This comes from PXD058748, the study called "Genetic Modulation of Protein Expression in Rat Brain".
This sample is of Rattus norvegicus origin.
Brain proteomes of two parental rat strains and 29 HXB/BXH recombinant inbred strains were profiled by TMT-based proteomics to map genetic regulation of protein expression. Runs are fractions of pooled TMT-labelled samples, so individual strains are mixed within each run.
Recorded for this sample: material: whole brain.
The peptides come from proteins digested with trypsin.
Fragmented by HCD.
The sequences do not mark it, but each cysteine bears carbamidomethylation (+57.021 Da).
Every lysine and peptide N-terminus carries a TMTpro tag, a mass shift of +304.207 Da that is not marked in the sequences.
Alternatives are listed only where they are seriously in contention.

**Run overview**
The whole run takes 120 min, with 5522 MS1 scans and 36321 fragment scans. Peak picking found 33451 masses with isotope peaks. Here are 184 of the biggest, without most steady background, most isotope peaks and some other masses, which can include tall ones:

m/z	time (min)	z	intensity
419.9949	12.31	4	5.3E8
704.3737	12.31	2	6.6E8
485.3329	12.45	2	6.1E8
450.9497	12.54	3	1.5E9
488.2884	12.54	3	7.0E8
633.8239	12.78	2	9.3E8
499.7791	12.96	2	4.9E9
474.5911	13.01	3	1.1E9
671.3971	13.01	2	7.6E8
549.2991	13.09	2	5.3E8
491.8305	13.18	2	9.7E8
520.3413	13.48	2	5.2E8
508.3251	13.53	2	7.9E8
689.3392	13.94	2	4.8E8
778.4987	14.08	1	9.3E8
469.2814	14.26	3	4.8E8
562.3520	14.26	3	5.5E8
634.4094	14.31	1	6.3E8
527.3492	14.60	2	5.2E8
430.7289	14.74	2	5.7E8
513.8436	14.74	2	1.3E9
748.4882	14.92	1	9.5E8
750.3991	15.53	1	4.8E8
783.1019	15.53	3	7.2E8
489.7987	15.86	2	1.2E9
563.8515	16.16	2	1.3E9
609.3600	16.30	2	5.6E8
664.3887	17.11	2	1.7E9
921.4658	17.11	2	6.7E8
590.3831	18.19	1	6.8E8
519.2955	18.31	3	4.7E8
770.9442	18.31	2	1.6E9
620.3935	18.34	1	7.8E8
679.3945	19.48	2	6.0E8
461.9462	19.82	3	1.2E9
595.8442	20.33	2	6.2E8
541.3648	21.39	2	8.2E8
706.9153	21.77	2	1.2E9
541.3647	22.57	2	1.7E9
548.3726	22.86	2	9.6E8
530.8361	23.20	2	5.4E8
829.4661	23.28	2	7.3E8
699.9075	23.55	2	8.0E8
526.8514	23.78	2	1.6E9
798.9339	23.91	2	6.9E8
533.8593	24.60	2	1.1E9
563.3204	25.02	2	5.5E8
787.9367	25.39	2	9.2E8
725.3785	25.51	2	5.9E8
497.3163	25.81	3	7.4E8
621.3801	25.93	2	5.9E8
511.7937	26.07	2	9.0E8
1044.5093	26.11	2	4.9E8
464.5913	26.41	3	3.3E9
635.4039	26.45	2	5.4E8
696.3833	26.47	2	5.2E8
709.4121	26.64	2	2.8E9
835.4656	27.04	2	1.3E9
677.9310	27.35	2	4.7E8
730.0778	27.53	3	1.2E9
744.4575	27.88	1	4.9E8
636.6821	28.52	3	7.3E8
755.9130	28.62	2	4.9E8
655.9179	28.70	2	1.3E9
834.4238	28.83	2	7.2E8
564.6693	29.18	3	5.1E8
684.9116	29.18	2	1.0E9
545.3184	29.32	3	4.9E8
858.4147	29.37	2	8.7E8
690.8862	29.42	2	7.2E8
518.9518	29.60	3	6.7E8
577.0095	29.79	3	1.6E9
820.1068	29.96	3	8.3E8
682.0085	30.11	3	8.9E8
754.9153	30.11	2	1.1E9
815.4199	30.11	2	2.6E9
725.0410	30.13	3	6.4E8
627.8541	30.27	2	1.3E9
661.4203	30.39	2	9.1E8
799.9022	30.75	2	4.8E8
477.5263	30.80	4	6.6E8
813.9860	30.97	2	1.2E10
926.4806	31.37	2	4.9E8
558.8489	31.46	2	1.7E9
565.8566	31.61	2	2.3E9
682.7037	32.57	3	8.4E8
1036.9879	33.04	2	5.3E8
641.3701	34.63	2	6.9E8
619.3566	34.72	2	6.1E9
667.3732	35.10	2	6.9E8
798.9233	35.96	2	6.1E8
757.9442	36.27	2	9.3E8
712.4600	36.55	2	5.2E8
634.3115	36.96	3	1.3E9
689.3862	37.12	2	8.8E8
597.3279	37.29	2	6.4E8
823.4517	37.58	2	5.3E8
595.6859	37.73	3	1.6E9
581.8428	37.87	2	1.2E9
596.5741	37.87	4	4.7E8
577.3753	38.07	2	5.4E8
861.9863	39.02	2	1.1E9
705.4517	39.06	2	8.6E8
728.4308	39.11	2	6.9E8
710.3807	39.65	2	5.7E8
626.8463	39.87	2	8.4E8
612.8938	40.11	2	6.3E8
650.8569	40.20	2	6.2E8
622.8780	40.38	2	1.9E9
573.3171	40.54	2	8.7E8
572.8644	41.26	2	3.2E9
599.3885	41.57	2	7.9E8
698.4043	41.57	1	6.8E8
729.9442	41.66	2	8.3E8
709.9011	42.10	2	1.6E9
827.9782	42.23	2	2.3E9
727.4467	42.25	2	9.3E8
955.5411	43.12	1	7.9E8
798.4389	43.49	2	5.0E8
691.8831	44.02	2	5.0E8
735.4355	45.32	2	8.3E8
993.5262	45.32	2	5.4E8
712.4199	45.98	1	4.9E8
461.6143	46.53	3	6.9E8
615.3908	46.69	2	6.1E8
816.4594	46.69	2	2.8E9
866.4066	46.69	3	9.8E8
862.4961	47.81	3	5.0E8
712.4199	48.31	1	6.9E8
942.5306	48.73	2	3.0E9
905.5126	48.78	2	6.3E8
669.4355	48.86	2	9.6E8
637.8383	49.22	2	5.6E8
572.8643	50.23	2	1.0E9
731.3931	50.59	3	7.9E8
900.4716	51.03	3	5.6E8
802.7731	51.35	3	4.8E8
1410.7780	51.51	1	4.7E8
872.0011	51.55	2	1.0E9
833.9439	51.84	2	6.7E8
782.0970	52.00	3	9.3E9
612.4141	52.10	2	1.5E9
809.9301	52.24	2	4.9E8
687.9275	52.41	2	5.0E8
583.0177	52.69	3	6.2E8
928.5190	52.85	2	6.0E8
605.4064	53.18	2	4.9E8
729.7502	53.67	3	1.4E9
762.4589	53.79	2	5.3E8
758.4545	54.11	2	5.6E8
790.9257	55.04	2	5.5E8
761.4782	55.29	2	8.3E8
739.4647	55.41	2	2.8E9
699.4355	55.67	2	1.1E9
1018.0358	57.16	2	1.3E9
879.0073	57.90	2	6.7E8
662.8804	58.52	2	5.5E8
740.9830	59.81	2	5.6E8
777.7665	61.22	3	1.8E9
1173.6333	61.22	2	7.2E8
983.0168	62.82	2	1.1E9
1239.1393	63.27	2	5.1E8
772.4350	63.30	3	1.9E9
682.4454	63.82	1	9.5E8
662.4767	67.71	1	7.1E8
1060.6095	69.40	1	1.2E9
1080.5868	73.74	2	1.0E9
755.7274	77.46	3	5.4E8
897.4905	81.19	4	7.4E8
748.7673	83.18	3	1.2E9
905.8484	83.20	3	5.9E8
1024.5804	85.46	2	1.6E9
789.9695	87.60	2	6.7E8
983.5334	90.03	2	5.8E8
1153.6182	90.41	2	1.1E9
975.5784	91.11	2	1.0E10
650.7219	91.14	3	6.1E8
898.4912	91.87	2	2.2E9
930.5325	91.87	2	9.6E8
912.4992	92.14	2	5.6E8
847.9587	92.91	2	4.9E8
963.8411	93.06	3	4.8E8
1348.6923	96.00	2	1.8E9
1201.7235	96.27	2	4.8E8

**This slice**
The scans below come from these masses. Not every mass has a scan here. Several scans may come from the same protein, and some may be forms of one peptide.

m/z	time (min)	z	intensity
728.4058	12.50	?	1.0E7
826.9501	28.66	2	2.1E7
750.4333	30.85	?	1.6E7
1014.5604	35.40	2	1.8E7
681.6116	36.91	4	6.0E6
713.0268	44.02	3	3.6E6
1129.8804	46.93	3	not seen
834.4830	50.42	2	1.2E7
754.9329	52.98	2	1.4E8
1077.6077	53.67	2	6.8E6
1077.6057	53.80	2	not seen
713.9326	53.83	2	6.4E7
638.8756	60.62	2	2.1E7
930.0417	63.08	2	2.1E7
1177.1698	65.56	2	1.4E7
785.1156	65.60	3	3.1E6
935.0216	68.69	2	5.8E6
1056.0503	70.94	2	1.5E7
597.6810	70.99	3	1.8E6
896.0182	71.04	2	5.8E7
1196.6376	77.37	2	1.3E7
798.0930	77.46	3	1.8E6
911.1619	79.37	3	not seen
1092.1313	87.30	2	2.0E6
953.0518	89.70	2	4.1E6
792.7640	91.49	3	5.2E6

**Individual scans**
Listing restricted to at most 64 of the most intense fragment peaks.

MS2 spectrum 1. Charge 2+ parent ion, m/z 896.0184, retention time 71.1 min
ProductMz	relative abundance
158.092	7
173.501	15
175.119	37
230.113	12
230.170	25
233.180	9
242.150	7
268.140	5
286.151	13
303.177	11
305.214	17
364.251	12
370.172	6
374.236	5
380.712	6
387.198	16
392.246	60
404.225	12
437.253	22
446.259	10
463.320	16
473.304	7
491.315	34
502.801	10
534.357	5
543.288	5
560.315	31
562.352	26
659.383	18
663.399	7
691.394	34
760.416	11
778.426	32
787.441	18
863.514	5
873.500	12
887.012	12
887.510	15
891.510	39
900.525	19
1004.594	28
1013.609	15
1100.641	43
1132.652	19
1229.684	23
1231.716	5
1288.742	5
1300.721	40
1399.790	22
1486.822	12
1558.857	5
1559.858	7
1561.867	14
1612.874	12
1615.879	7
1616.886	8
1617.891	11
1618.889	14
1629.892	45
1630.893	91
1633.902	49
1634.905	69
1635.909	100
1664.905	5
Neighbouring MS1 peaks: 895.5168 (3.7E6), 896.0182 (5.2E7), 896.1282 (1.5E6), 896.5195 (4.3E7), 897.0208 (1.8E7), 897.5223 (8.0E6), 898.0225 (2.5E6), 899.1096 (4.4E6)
Peak annotations:
ion	m/z
y1	175.119
y2	303.177
y3	404.225
y5	560.315
y6	659.383
y7	787.441
y8	900.525
y9	1013.609
y10	1100.641
y11	1229.684
y12	1300.721
y13	1399.790
b1	392.246
b2	491.315
b3	562.352
b4	691.394
b5	778.426
b6	891.510
b7	1004.594
b8	1132.652
b9	1231.716
b10	1288.742
y1-NH3	158.092
y2-NH3	286.151
y3-NH3	387.198
y5-NH3	543.288
b2-H2O	473.304
b5-H2O	760.416
b6-H2O	873.500
a1	364.251
a2	463.320
a3	534.357
a4	663.399
a6	863.514
prec-H2O++	887.012
prec-NH3++	887.510
int(TQ)	230.113
int(LQ)	242.150
whole tag	305.214
Best match: SVAESLLQVGVTQR (99%)

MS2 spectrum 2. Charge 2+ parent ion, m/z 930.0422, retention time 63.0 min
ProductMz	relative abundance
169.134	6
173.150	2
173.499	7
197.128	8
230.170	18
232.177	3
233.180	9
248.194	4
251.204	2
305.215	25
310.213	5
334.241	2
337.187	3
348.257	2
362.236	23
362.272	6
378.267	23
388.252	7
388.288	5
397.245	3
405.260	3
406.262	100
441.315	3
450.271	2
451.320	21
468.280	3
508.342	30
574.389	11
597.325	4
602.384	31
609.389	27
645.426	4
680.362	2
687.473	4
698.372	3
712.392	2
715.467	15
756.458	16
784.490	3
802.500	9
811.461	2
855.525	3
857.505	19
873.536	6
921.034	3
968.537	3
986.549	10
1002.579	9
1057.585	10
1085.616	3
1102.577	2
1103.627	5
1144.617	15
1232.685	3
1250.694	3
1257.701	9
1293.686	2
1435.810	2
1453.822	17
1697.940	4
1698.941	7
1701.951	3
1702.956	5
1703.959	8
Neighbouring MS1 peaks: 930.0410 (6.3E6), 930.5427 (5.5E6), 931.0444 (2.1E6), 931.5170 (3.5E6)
Peak annotations:
ion	m/z
y1	451.320
y2	508.342
y3	609.389
y4	756.458
y5	857.505
y6	986.549
y7	1057.585
y8	1144.617
y9	1257.701
y11	1453.822
b1	406.262
b3	602.384
b4	715.467
b5	802.500
b6	873.536
b7	1002.579
b8	1103.627
b9	1250.694
y6-H2O	968.537
y11-H2O	1435.810
b5-H2O	784.490
b6-H2O	855.525
b8-H2O	1085.616
b9-H2O	1232.685
a1	378.267
a3	574.389
a4	687.473
prec-H2O++	921.034
int(PV-CO)	169.134
int(PV)	197.128
int(PVL)	310.213
int(PVLS)	397.245
int(PVLSA)	468.280
int(PVLSAE)	597.325
whole tag	305.215
Best match: TPVLSAETFTGK (99%)

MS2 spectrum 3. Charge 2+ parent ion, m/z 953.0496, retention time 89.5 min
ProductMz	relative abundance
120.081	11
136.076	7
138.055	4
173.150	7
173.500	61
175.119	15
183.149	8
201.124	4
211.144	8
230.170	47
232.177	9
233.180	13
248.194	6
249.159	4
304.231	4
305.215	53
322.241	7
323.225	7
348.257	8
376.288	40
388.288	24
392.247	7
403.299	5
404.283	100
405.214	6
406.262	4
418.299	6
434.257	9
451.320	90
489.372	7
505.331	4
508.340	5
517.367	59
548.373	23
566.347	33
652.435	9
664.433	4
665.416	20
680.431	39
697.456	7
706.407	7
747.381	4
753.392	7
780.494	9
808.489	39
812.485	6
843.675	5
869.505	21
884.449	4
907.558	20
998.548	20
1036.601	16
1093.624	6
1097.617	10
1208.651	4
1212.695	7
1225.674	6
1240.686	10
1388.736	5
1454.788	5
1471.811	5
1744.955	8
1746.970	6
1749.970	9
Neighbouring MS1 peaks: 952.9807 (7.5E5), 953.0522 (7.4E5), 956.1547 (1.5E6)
Peak annotations:
ion	m/z
y1	451.320
y2	566.347
y3	665.416
y4	812.485
y5	869.505
y6	998.548
y7	1097.617
y8	1225.674
y9	1388.736
b1	404.283
b2	517.367
b3	680.431
b4	808.489
b5	907.558
b6	1036.601
b7	1093.624
b8	1240.686
b10	1454.788
y8-NH3	1208.651
a1	376.288
a2	489.372
a3	652.435
a4	780.494
a8	1212.695
int(LYQ)	405.214
F immonium	120.081
Y immonium	136.076
whole tag	305.215
Best match: VLYQVEGFVDK (99%)

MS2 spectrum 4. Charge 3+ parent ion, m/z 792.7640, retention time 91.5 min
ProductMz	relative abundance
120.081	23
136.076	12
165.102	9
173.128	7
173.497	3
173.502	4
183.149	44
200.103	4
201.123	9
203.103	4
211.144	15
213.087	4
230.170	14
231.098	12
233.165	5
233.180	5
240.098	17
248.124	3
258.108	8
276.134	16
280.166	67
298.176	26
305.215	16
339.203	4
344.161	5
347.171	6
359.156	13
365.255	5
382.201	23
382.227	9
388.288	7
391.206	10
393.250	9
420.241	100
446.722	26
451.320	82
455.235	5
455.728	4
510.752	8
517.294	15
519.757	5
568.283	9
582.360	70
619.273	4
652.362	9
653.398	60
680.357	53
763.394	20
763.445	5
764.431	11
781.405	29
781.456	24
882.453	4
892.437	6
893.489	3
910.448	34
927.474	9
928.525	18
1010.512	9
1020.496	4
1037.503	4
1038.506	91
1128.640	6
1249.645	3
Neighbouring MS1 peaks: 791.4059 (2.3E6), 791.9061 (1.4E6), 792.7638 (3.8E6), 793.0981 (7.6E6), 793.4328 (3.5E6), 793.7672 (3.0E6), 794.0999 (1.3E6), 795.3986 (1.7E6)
Peak annotations:
ion	m/z
y1	451.320
y2	582.360
y3	653.398
y4	781.456
y5	928.525
y7	1128.640
b1	420.241
b2	517.294
b3	680.357
b4	781.405
b5	910.448
b6	1038.506
y4-H2O	763.445
y4-NH3	764.431
b4-H2O	763.394
b5-H2O	892.437
b6-H2O	1020.496
a3	652.362
a5	882.453
a6	1010.512
int(IS-CO)	173.128
int(PI-CO)	183.149
int(QA)	200.103
int(IS)	201.123
int(TE-CO)	203.103
int(PI)	211.144
int(TE-H2O)	213.087
int(TE)	231.098
int(EQ-H2O)	240.098
int(EQ)	258.108
int(FQ)	276.134
int(PIS-H2O)	280.166
int(PIS)	298.176
int(QPI)	339.203
int(FQA)	347.171
int(TEQ)	359.156
int(PYTEQ)	619.273
F immonium	120.081
Y immonium	136.076
whole tag	305.215
Best match: DPYTEQPISLFQAMK (99%)

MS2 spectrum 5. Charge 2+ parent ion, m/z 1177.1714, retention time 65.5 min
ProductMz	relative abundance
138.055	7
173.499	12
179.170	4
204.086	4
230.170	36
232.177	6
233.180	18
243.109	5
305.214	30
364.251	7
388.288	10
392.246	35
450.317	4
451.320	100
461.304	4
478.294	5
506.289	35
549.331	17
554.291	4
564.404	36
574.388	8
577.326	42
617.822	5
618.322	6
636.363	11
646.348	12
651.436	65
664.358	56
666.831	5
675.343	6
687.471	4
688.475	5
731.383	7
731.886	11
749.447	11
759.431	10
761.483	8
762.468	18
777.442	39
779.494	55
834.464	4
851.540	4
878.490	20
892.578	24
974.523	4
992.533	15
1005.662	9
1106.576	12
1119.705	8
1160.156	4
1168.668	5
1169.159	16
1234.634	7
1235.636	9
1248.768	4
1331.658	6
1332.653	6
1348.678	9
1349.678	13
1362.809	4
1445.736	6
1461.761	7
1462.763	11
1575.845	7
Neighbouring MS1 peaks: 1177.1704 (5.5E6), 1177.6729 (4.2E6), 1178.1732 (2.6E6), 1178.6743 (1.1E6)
Peak annotations:
ion	m/z
y1	451.320
y2	564.404
y3	651.436
y4	779.494
y5	892.578
y6	1005.662
y7	1119.705
b1	392.246
b2	506.289
b3	577.326
b4	664.358
b5	777.442
b6	878.490
b7	992.533
b8	1106.576
b9	1234.634
b10	1348.678
b11	1461.761
y4-H2O	761.483
y4-NH3	762.468
b4-H2O	646.348
b5-H2O	759.431
b7-H2O	974.523
b10-NH3	1331.658
a1	364.251
a2	478.294
a3	549.331
a4	636.363
a5	749.447
int(NQ)	243.109
whole tag	305.214
b9 13C	1235.636
b10-NH3 13C	1332.653
b10 13C	1349.678
b11 13C	1462.763
Best match: SNASLTNNQNLIQSLK (99%)

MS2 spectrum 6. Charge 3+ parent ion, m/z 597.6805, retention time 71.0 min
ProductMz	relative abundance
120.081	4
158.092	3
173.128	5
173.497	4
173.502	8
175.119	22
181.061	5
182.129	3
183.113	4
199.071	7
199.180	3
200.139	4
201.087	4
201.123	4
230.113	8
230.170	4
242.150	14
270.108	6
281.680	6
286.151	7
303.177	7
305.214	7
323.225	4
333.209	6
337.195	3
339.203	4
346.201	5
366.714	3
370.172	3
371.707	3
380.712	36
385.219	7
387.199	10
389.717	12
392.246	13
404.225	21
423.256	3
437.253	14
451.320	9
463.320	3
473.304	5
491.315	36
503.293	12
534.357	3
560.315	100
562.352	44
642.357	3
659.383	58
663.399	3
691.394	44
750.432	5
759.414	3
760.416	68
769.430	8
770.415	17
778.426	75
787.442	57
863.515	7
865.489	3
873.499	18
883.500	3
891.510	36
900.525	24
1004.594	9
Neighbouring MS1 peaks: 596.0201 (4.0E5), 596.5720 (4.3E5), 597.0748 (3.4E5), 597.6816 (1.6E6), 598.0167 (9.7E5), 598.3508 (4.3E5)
Same neutral mass as scan 1, in a different charge state and at about the same time. The peaks in common include scan 1's b7, y1, y2, y3, y5, y6, y7 and y8.
Peak annotations:
ion	m/z
y1	175.119
y2	303.177
y3	404.225
y4	503.293
y5	560.315
y6	659.383
y7	787.442
y8	900.525
b1	392.246
b2	491.315
b3	562.352
b4	691.394
b5	778.426
b6	891.510
b7	1004.594
y1-NH3	158.092
y2-NH3	286.151
y3-NH3	387.199
y6-NH3	642.357
y7-H2O	769.430
y7-NH3	770.415
y7-H2O++	385.219
y8-NH3	883.500
b2-H2O	473.304
b5-H2O	760.416
b6-H2O	873.499
a2	463.320
a3	534.357
a4	663.399
a5	750.432
a6	863.515
int(SL-CO)	173.128
int(SL-H2O)	183.113
int(AE)	201.087
int(SL)	201.123
int(TQ)	230.113
int(LQ)	242.150
whole tag	305.214
Best match: SVAESLLQVGVTQR (99%)

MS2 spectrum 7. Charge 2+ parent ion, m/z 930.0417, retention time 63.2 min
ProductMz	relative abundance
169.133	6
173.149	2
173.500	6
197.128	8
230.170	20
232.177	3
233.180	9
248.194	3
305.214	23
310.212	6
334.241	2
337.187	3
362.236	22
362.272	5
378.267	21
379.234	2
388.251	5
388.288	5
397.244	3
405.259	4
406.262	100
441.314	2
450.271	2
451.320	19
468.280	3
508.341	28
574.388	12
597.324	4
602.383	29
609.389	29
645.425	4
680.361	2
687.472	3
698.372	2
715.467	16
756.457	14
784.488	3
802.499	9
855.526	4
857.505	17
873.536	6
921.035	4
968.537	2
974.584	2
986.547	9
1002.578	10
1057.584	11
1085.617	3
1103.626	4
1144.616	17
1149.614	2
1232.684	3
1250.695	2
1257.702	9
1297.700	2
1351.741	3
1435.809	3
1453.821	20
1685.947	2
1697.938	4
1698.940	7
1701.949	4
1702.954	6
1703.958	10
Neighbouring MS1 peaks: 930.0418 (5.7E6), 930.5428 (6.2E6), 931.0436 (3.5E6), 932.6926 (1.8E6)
Same precursor as scan 2 and at about the same time. The peaks in common include that scan's y3, y4, y5, y6, y7, y8, y9 and y11.
Peak annotations:
ion	m/z
y1	451.320
y2	508.341
y3	609.389
y4	756.457
y5	857.505
y6	986.547
y7	1057.584
y8	1144.616
y9	1257.702
y11	1453.821
b1	406.262
b3	602.383
b4	715.467
b5	802.499
b6	873.536
b7	1002.578
b8	1103.626
b9	1250.695
b10	1351.741
y6-H2O	968.537
y11-H2O	1435.809
b5-H2O	784.488
b6-H2O	855.526
b8-H2O	1085.617
b9-H2O	1232.684
a1	378.267
a3	574.388
a4	687.472
a7	974.584
prec-H2O++	921.035
int(PV-CO)	169.133
int(PV)	197.128
int(PVL)	310.212
int(PVLS)	397.244
int(PVLSA)	468.280
int(PVLSAE)	597.324
whole tag	305.214
Best match: TPVLSAETFTGK (99%)

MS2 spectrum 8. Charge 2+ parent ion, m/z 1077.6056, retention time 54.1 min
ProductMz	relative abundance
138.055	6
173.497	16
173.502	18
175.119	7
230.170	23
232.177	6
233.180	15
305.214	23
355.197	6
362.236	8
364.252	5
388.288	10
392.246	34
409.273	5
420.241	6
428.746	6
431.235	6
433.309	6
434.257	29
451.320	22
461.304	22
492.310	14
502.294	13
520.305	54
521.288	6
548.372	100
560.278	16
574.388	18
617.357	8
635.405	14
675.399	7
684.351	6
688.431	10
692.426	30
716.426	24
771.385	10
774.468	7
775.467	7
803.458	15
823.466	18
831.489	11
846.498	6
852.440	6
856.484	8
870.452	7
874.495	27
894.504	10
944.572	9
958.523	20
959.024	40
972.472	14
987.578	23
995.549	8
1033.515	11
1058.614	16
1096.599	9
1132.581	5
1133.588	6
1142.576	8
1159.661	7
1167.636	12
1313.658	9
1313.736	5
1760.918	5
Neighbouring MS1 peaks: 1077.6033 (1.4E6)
Peak annotations:
ion	m/z
y1	451.320
y2	548.372
y3	635.405
y4	692.426
y5	823.466
y6	894.504
y7	995.549
y8	1096.599
y9	1167.636
b1	392.246
b2	520.305
b3	617.357
b4	716.426
b5	803.458
b6	874.495
b7	987.578
b8	1058.614
b9	1159.661
y1-H2O	433.309
y4-NH3	675.399
b2-H2O	502.294
b6-H2O	856.484
b11-H2O	1313.736
a1	364.252
a2	492.310
a4	688.431
a5	775.467
a6	846.498
int(PVSA)	355.197
whole tag	305.214
Best match: SQPVSAIATTAMGSPK (99%)

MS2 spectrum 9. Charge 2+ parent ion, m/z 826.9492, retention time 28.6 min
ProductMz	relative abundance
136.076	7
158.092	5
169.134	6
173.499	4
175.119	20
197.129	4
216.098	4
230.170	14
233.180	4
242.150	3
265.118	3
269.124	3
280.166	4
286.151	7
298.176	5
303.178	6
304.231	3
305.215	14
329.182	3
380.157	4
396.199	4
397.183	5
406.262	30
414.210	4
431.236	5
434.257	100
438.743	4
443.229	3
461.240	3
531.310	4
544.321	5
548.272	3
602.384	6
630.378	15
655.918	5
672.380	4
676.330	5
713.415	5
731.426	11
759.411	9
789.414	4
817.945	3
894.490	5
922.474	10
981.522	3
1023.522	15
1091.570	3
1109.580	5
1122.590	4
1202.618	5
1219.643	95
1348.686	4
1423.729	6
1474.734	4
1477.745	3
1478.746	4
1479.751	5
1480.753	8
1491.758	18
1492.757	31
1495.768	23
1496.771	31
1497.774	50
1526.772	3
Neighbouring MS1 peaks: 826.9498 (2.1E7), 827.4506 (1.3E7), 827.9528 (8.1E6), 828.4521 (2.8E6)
Peak annotations:
ion	m/z
y1	175.119
y2	303.178
y3	431.236
y4	544.321
y5	672.380
y6	759.411
y7	922.474
y8	1023.522
y9	1122.590
y10	1219.643
b1	434.257
b2	531.310
b3	630.378
b4	731.426
b5	894.490
b6	981.522
b7	1109.580
y1-NH3	158.092
y2-NH3	286.151
y3-NH3	414.210
y10-NH3	1202.618
b4-H2O	713.415
b7-H2O	1091.570
a1	406.262
a3	602.384
prec-H2O++	817.945
int(PV-CO)	169.134
int(PV)	197.129
int(SQ)	216.098
int(QL)	242.150
int(TY)	265.118
int(PVT-H2O)	280.166
int(PVT)	298.176
int(SQL)	329.182
int(PVTY)	461.240
int(PVTYS)	548.272
int(PVTYSQ)	676.330
Y immonium	136.076
whole tag	305.215
Best match: EPVTYSQLQQR (99%)

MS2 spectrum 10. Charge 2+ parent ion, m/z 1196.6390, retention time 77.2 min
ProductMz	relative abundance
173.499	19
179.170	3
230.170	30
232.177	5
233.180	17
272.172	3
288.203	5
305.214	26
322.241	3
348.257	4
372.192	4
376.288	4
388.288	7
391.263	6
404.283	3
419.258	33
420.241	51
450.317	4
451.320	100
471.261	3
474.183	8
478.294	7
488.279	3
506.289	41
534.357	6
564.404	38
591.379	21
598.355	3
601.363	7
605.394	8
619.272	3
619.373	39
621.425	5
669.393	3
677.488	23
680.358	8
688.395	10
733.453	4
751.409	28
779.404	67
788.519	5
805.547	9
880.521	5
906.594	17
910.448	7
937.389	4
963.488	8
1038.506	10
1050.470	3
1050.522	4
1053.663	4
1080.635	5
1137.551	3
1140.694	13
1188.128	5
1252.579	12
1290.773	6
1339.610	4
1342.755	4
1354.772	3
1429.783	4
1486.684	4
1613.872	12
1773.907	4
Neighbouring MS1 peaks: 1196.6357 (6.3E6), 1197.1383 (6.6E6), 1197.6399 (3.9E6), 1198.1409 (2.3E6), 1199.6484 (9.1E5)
Peak annotations:
ion	m/z
y1	451.320
y2	564.404
y3	677.488
y4	805.547
y5	906.594
y6	1053.663
y7	1140.694
b1	419.258
b2	506.289
b3	619.373
b4	779.404
b6	963.488
b7	1050.522
b8	1137.551
y4-NH3	788.519
b2-H2O	488.279
b3-H2O	601.363
a1	391.263
a2	478.294
a3	591.379
a4	751.409
whole tag	305.214
Best match: NSLCPSSSNSFTQLLK via the M+1 peak (90%)
Probable co-eluting peptide: DPYTEQPISLFQAM(+15.99)K (2+), giving y2 598.355, y3 669.393, b3 680.358, b5 910.448, b6 1038.506, y9 1354.772

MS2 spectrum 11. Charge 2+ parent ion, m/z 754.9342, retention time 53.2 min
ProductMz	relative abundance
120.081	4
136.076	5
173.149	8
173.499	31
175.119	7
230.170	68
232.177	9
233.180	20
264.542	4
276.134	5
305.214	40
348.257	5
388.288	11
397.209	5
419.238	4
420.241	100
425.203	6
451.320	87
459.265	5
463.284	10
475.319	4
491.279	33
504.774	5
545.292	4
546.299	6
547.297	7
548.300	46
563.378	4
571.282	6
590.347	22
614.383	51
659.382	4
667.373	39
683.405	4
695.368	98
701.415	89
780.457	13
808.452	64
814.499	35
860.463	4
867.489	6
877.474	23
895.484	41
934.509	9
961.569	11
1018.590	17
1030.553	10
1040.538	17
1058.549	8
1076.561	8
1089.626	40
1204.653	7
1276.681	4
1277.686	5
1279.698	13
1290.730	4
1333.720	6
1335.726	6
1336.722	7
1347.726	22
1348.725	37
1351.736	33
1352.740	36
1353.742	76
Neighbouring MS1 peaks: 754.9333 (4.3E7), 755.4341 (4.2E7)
Peak annotations:
ion	m/z
y1	451.320
y2	614.383
y3	701.415
y4	814.499
y5	961.569
y6	1018.590
y7	1089.626
b1	420.241
b2	491.279
b3	548.300
b4	695.368
b5	808.452
b6	895.484
b7	1058.549
y3-H2O	683.405
b6-H2O	877.474
b7-H2O	1040.538
a2	463.284
a4	667.373
a5	780.457
a6	867.489
a7	1030.553
int(AGF)	276.134
F immonium	120.081
Y immonium	136.076
whole tag	305.214
Best match: DAGFLSYK (99%)

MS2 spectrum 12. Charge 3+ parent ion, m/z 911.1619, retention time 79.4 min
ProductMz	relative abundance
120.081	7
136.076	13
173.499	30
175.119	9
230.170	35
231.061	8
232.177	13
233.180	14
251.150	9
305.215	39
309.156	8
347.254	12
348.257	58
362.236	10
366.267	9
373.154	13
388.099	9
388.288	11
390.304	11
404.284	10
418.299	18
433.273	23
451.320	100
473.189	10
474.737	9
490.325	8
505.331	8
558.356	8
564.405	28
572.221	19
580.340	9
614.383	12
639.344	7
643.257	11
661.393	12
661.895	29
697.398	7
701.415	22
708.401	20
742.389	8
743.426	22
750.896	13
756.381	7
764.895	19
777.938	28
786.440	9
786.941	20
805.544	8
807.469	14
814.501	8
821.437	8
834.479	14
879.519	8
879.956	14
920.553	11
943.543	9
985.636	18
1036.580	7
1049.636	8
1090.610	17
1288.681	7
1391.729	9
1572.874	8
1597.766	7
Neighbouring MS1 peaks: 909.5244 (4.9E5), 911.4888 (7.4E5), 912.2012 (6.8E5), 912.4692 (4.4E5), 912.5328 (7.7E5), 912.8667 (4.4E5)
Peak annotations:
ion	m/z
y1	451.320
y2	614.383
y3	701.415
y4	814.501
y5	943.543
y6	1090.610
b1	433.273
b2	580.340
b3	708.401
b4	807.469
b5	920.553
b9	1391.729
b10++	764.895
b11++	821.437
b10-NH3++	756.381
F immonium	120.081
Y immonium	136.076
whole tag	305.215
Best match: QFQVIDNQNHLFELSYK (99%)

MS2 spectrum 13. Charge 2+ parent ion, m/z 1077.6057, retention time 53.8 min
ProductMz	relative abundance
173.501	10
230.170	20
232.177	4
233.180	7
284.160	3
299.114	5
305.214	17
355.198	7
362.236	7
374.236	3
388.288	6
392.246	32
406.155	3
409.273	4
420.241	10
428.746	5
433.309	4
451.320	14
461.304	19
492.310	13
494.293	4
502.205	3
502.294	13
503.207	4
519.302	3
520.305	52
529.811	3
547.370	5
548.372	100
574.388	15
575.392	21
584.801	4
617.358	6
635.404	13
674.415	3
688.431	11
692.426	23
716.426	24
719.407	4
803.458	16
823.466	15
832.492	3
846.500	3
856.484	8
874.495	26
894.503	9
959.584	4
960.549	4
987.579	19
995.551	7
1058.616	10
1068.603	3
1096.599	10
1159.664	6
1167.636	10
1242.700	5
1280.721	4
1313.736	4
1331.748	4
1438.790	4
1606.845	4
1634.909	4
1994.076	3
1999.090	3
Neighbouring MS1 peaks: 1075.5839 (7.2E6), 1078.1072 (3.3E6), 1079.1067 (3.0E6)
Same precursor as scan 8 and at about the same time. Shared peaks include scan 8's y2, y3, y4, y5, y6, y7, y8 and y9.
Peak annotations:
ion	m/z
y1	451.320
y2	548.372
y3	635.404
y4	692.426
y5	823.466
y6	894.503
y7	995.551
y8	1096.599
y9	1167.636
y10	1280.721
y12	1438.790
y14	1634.909
b1	392.246
b2	520.305
b3	617.358
b4	716.426
b5	803.458
b6	874.495
b7	987.579
b8	1058.616
b9	1159.664
b11	1331.748
b14	1606.845
y1-H2O	433.309
y4-H2O	674.415
b2-H2O	502.294
b6-H2O	856.484
b10-H2O	1242.700
b11-H2O	1313.736
a2	492.310
a4	688.431
a6	846.500
a7	959.584
prec-H2O++	1068.603
int(PVS)	284.160
int(PVSA)	355.198
whole tag	305.214
Best match: SQPVSAIATTAMGSPK (99%)

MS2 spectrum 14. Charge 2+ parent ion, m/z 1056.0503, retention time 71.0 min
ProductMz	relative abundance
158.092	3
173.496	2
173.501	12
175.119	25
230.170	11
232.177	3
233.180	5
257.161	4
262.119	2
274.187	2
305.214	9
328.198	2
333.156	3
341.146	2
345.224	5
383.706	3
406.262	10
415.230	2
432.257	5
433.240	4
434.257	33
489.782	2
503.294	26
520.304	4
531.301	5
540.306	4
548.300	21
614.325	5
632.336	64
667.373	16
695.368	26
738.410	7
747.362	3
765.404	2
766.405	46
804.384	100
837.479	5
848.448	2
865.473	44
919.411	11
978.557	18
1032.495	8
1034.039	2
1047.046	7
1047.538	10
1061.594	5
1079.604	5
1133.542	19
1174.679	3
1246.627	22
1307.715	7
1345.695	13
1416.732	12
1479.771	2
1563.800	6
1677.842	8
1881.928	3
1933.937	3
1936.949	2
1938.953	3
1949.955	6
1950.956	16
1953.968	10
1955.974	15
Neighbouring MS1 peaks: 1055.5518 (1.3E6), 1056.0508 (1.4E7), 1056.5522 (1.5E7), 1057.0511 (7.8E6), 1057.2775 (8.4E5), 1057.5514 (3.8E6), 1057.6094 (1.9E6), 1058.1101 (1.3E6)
Peak annotations:
ion	m/z
y1	175.119
y2	274.187
y3	345.224
y4	432.257
y5	503.294
y6	632.336
y7	747.362
y8	804.384
y9	919.411
y10	1032.495
y11	1133.542
y12	1246.627
y13	1345.695
y14	1416.732
y15	1563.800
y16	1677.842
b1	434.257
b2	548.300
b3	695.368
b4	766.405
b5	865.473
b6	978.557
b7	1079.604
b9	1307.715
b11	1479.771
y1-NH3	158.092
y2-NH3	257.161
y3-NH3	328.198
y4-NH3	415.230
y6-H2O	614.325
b5-NH3	848.448
b7-H2O	1061.594
b8-H2O	1174.679
a1	406.262
a2	520.304
a3	667.373
a4	738.410
a5	837.479
prec-H2O++	1047.046
prec-NH3++	1047.538
int(NF)	262.119
int(NFA)	333.156
whole tag	305.214
Best match: ENFAVLTIDGDEASAVR (99%)

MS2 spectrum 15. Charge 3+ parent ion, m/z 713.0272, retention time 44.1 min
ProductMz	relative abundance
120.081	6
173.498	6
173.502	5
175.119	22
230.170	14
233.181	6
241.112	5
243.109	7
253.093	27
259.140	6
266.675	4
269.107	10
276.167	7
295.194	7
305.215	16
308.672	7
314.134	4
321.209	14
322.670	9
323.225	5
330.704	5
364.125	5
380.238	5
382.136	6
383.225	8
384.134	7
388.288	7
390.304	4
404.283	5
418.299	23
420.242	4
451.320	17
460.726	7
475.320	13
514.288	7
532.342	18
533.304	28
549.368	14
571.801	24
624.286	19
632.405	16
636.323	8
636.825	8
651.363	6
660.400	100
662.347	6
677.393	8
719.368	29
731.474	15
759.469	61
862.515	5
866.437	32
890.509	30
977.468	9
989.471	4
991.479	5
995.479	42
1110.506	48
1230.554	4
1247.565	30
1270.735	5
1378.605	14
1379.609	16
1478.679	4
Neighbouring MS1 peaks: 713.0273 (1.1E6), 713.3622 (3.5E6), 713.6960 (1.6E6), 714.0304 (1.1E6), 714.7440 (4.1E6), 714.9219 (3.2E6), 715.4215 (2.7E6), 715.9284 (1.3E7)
Peak annotations:
ion	m/z
y1	175.119
y2	276.167
y5	533.304
y6	662.347
y7	719.368
y8	866.437
y9	995.479
y10	1110.506
y11	1247.565
y11++	624.286
y12	1378.605
b1	418.299
b2	475.320
b3	532.342
b4	660.400
b5	759.469
b6	890.509
b7++	514.288
b8++	571.801
b9++	636.323
y2-NH3	259.140
y6-H2O++	322.670
y9-H2O	977.468
a1	390.304
a4	632.405
a5	731.474
a6	862.515
int(MH-CO)	241.112
int(GGQ)	243.109
int(HD)	253.093
int(MH)	269.107
int(HDE-H2O)	364.125
int(HDE)	382.136
int(MHD)	384.134
F immonium	120.081
whole tag	305.215
b9++ 13C	636.825
y12 13C	1379.609
Best match: LGGQVMHDEFGEGTVTR (99%)

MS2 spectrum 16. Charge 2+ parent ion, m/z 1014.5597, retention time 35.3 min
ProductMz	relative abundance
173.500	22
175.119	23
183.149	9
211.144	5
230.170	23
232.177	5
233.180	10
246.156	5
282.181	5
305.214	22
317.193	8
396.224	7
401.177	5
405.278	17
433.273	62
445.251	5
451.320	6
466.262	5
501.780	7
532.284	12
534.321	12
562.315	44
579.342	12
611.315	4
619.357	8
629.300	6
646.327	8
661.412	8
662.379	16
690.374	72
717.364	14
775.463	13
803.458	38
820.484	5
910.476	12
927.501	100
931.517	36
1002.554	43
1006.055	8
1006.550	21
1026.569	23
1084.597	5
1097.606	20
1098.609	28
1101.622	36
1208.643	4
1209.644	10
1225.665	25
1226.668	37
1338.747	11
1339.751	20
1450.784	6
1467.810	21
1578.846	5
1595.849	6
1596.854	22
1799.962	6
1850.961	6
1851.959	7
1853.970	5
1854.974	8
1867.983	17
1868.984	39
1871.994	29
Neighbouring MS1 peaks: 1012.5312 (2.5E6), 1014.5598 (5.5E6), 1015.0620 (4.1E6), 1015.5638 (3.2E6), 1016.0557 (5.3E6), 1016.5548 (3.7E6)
Peak annotations:
ion	m/z
y1	175.119
y2	246.156
y3	317.193
y4	445.251
y5	532.284
y6	646.327
y7	717.364
y9	927.501
y10	1026.569
y11	1097.606
y12	1225.665
y13	1338.747
y15	1595.849
b1	433.273
b2	562.315
b3	690.374
b4	803.458
b5	931.517
b6	1002.554
b7	1101.622
y6-NH3	629.300
y9-NH3	910.476
y12-NH3	1208.643
b7-NH3	1084.597
a1	405.278
a2	534.321
a3	662.379
a4	775.463
prec-NH3++	1006.055
int(PI-CO)	183.149
int(PI)	211.144
int(PIA)	282.181
int(QAVP)	396.224
int(ANSQ)	401.177
int(PIANSQ)	611.315
whole tag	305.214
y12 13C	1226.668
Best match: QEQIQAVPIANSQAAR (99%)

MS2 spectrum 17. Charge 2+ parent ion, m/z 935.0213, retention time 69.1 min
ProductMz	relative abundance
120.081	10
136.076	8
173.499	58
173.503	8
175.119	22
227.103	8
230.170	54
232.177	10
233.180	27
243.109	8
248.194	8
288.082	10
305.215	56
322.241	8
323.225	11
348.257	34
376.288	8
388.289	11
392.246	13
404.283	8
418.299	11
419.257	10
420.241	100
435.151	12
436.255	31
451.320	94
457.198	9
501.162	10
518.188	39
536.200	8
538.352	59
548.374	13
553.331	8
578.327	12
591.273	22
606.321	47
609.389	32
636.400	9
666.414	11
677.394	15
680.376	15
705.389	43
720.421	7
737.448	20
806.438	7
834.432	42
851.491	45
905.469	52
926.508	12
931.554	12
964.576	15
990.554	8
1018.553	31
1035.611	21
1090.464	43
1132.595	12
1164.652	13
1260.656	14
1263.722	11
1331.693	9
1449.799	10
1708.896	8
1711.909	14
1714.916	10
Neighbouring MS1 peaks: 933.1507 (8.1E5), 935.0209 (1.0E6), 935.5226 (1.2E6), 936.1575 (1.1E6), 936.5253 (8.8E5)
Peak annotations:
ion	m/z
y1	451.320
y2	538.352
y3	609.389
y4	737.448
y5	851.491
y6	964.576
y7	1035.611
y8	1164.652
y9	1263.722
y10	1449.799
b1	420.241
b2	606.321
b3	705.389
b4	834.432
b5	905.469
b6	1018.553
b7	1132.595
b8	1260.656
b9	1331.693
y4-NH3	720.421
a1	392.246
a2	578.327
a3	677.394
a4	806.438
a6	990.554
prec-NH3++	926.508
int(NQ)	243.109
whole tag	305.215
Best match: DWVEALNQASK (99%)

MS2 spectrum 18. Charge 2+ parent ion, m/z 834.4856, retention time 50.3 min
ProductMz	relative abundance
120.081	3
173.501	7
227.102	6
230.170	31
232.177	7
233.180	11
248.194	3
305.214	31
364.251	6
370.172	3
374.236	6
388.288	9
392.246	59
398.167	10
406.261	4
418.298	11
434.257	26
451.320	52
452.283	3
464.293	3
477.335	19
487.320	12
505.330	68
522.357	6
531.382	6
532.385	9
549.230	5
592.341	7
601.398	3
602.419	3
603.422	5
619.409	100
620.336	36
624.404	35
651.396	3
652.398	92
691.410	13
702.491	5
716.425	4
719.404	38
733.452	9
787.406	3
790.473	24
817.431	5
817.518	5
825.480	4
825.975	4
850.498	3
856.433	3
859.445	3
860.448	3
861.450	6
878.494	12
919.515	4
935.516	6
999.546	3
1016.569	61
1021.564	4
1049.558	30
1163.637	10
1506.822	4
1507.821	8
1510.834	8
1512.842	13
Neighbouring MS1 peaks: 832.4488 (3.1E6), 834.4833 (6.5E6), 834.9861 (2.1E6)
Peak annotations:
ion	m/z
y1	451.320
y2	522.357
y3	619.409
y4	733.452
y5	790.473
y6	919.515
y7	1016.569
y8	1163.637
b1	392.246
b2	505.330
b3	652.398
b5	878.494
b6	935.516
b7	1049.558
y3-H2O	601.398
y4-NH3	716.425
y7-NH3	999.546
b2-H2O	487.320
a1	364.251
a2	477.335
a3	624.404
a5	850.498
a7	1021.564
prec-H2O++	825.480
prec-NH3++	825.975
int(PE)	227.102
int(PEGN)	398.167
F immonium	120.081
whole tag	305.214
Best match: SLFPEGNPAK (99%)

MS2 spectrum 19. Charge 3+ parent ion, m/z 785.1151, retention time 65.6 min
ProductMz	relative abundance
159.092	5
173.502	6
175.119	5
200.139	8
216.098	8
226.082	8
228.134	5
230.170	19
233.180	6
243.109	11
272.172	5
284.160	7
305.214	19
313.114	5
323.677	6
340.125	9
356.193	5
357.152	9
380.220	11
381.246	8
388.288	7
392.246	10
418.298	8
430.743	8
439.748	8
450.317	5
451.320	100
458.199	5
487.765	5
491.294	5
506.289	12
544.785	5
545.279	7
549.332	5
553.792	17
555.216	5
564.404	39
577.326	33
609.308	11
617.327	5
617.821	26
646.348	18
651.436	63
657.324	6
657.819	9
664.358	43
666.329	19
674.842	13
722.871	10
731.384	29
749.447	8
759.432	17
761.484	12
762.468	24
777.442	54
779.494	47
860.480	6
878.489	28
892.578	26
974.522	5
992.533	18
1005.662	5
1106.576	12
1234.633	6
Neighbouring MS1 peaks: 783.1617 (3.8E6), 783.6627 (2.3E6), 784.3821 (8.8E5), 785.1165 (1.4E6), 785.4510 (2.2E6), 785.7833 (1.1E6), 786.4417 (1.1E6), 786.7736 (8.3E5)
The same neutral mass as scan 5, at another charge and at about the same time. Shared peaks include that scan's b8, b9, y1, y2, y3, y4, y5 and y6.
Peak annotations:
ion	m/z
y1	451.320
y2	564.404
y3	651.436
y4	779.494
y5	892.578
y6	1005.662
b1	392.246
b2	506.289
b3	577.326
b4	664.358
b5	777.442
b6	878.489
b7	992.533
b8	1106.576
b9	1234.633
y4-H2O	761.484
y4-NH3	762.468
y4-H2O++	381.246
b4-H2O	646.348
b5-H2O	759.432
b6-H2O	860.480
b7-H2O	974.522
a3	549.332
a5	749.447
int(NL-CO)	200.139
int(TN)	216.098
int(NL)	228.134
int(NQ)	243.109
int(QNL)	356.193
int(NNQ)	357.152
int(TNNQ)	458.199
whole tag	305.214
Best match: SNASLTNNQNLIQSLK (99%)

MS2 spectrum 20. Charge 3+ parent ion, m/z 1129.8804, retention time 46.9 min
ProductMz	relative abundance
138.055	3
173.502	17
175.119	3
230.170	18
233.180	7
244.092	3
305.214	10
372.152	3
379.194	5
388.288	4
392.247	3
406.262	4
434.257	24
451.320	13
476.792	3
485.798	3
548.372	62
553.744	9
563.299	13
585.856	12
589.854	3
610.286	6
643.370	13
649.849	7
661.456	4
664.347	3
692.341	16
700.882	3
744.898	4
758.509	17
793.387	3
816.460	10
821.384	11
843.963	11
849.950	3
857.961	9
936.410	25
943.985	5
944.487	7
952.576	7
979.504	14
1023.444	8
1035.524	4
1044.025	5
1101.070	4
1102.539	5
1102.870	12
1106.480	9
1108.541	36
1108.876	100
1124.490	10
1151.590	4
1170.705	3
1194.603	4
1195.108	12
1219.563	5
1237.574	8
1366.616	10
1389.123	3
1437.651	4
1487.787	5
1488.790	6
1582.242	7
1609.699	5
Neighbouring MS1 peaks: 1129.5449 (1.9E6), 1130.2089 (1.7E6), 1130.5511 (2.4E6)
Peak annotations:
ion	m/z
y1	451.320
y2	548.372
y3	661.456
y4	758.509
b1	434.257
b2	563.299
b3	692.341
b4	821.384
b5	936.410
b6	1023.444
b7	1124.490
b8	1237.574
b9	1366.616
b10	1437.651
b12	1609.699
y8-CH4SO	1170.705
y11-CH4SO	1487.787
b7-H2O	1106.480
b8-H2O	1219.563
a1	406.262
a3	664.347
a4	793.387
prec-CH4SO+++	1108.541
int(AGD)	244.092
int(AGDQ)	372.152
whole tag	305.214
prec-CH4SO+++ 13C	1108.876
y11-CH4SO 13C	1488.790
Best match: EEEEDSTIEAGDQVSDDTVEM(+15.99)PLPK (99%)

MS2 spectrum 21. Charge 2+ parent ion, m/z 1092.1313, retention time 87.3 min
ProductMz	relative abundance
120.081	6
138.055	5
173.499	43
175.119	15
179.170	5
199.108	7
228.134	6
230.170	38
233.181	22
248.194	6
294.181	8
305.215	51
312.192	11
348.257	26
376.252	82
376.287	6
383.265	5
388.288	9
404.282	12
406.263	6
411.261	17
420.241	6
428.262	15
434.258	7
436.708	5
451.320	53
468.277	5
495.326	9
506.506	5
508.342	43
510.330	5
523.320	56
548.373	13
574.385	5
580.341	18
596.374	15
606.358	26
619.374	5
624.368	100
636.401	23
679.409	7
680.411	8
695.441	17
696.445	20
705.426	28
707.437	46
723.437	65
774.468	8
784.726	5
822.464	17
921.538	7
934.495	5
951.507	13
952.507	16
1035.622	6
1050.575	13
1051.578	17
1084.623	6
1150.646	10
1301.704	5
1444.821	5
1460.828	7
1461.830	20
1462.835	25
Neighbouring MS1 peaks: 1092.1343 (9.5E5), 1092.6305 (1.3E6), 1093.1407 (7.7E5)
Peak annotations:
ion	m/z
y1	451.320
y2	508.342
y3	636.401
y4	707.437
y5	822.464
y6	951.507
y7	1050.575
y11	1460.828
b1	376.252
b2	523.320
b3	624.368
b4	723.437
b6	921.538
y3-NH3	619.374
b3-H2O	606.358
b4-H2O	705.426
a1	348.257
a2	495.326
a3	596.374
a4	695.441
int(PT)	199.108
int(PTI-H2O)	294.181
int(PTI)	312.192
int(VPTI)	411.261
int(PTIVV)	510.330
F immonium	120.081
whole tag	305.215
Best match: AFTVPTIVVEDAQGK (99%)

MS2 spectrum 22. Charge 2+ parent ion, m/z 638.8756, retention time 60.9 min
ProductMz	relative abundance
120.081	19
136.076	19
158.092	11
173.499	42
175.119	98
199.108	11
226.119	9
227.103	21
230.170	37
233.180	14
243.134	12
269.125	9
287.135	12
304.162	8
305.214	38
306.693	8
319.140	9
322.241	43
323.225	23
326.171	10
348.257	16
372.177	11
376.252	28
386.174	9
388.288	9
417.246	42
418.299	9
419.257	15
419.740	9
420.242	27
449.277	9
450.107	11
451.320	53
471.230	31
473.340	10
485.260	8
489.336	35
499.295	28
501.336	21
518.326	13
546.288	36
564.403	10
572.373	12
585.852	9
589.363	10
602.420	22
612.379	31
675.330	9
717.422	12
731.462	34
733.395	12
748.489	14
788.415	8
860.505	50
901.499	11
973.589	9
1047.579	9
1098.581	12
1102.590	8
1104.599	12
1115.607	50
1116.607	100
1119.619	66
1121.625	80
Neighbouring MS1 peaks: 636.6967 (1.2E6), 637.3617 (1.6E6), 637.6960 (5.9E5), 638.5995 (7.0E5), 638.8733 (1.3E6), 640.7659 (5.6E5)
Peak annotations:
ion	m/z
y1	175.119
y2	304.162
y3	417.246
y4	546.288
y5	675.330
y6	788.415
y7	901.499
b1	376.252
b2	489.336
b3	602.420
b4	731.462
b5	860.505
b6	973.589
y1-NH3	158.092
y2-NH3	287.135
a1	348.257
int(LEE)	372.177
int(LLEE)	485.260
whole tag	305.214
Best match: ALLEEIER (99%)

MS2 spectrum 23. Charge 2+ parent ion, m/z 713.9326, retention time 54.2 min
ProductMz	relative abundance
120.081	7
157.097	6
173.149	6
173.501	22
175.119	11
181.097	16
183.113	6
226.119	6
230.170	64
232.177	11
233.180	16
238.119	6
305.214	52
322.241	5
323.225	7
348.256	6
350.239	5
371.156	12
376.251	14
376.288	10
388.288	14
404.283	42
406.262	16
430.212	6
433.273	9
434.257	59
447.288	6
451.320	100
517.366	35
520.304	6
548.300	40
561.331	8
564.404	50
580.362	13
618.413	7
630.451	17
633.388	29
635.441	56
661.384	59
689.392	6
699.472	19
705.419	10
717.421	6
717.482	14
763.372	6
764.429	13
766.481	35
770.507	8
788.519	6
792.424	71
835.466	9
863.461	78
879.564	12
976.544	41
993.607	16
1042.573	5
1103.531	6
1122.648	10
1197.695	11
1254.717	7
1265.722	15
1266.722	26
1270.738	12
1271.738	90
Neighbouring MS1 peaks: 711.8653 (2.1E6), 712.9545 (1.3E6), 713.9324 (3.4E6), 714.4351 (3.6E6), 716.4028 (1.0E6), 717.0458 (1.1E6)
Peak annotations:
ion	m/z
y1	451.320
y2	564.404
y3	635.441
y4	766.481
y5	879.564
y6	993.607
b1	434.257
b2	548.300
b3	661.384
b4	792.424
b5	863.461
b6	976.544
y3-NH3	618.413
a1	406.262
a2	520.304
a3	633.388
a4	764.429
a5	835.466
prec-NH3++	705.419
int(NLMA)	430.212
whole tag	305.214
Best match: ENLMALK (99%)

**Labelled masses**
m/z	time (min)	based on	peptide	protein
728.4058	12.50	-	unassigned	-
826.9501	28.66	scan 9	EPVTYSQLQQR	Plec
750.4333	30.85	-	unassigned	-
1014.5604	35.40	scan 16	QEQIQAVPIANSQAAR	Plec
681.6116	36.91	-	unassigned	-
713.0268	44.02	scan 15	LGGQVMHDEFGEGTVTR	Herc2
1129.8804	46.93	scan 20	EEEEDSTIEAGDQVSDDTVEM(+15.99)PLPK	Tpr
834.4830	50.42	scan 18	SLFPEGNPAK	Myo1b
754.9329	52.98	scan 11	DAGFLSYK	Cntnap2
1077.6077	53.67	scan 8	SQPVSAIATTAMGSPK	Tnc
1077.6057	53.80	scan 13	SQPVSAIATTAMGSPK	Tnc
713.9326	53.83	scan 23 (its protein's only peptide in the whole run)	ENLMALK	Ppt1 (rests on one peptide)
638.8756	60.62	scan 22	ALLEEIER	Plec
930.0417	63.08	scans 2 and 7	TPVLSAETFTGK	Tnc
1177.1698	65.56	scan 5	SNASLTNNQNLIQSLK	Tpr
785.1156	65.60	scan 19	SNASLTNNQNLIQSLK	Tpr
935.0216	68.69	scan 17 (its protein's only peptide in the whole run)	DWVEALNQASK	Plekha2 (rests on one peptide)
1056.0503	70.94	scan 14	ENFAVLTIDGDEASAVR	Cntnap2
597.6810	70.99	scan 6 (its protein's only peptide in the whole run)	SVAESLLQVGVTQR	Pcyox1l (rests on one peptide)
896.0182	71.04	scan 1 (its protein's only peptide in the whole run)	SVAESLLQVGVTQR	Pcyox1l (rests on one peptide)
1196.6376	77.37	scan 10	NSLCPSSSNSFTQLLK via the M+1 peak	-
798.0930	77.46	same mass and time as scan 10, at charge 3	NSLCPSSSNSFTQLLK via the M+1 peak	-
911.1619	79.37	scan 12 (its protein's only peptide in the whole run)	QFQVIDNQNHLFELSYK	Rapgefl1 (rests on one peptide)
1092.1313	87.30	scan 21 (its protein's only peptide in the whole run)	AFTVPTIVVEDAQGK	Gpr153 (rests on one peptide)
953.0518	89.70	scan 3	VLYQVEGFVDK	Myo1b
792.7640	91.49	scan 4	DPYTEQPISLFQAMK	Plec

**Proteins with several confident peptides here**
- Scans 2, 7, 8 and 13: 2 peptides of Tenascin (Tnc, A0A8I6ARC1). These scans cover residues 1153-1164 and 1700-1715 of its 2202 residues.
- Scans 3 and 18: 2 peptides of Unconventional myosin-Ib (Myo1b, Q05096). These scans cover residues 519-529 and 552-561 of its 1136 residues.
- Scans 4, 9, 16 and 22: 4 peptides of Plectin (Plec, P30427). These scans cover residues 1370-1385, 1393-1400, 3328-3338 and 3913-3927 of its 4687 residues.
- Scans 5, 19 and 20: 2 peptides of Nucleoprotein TPR (Tpr, F1MA98). These scans cover residues 1385-1400 and 1832-1856 of its 2360 residues.
- Scans 11 and 14: 2 peptides of Contactin associated protein 2 (Cntnap2, A0A8I6GH02). These scans cover residues 467-483 and 755-762 of its 1332 residues.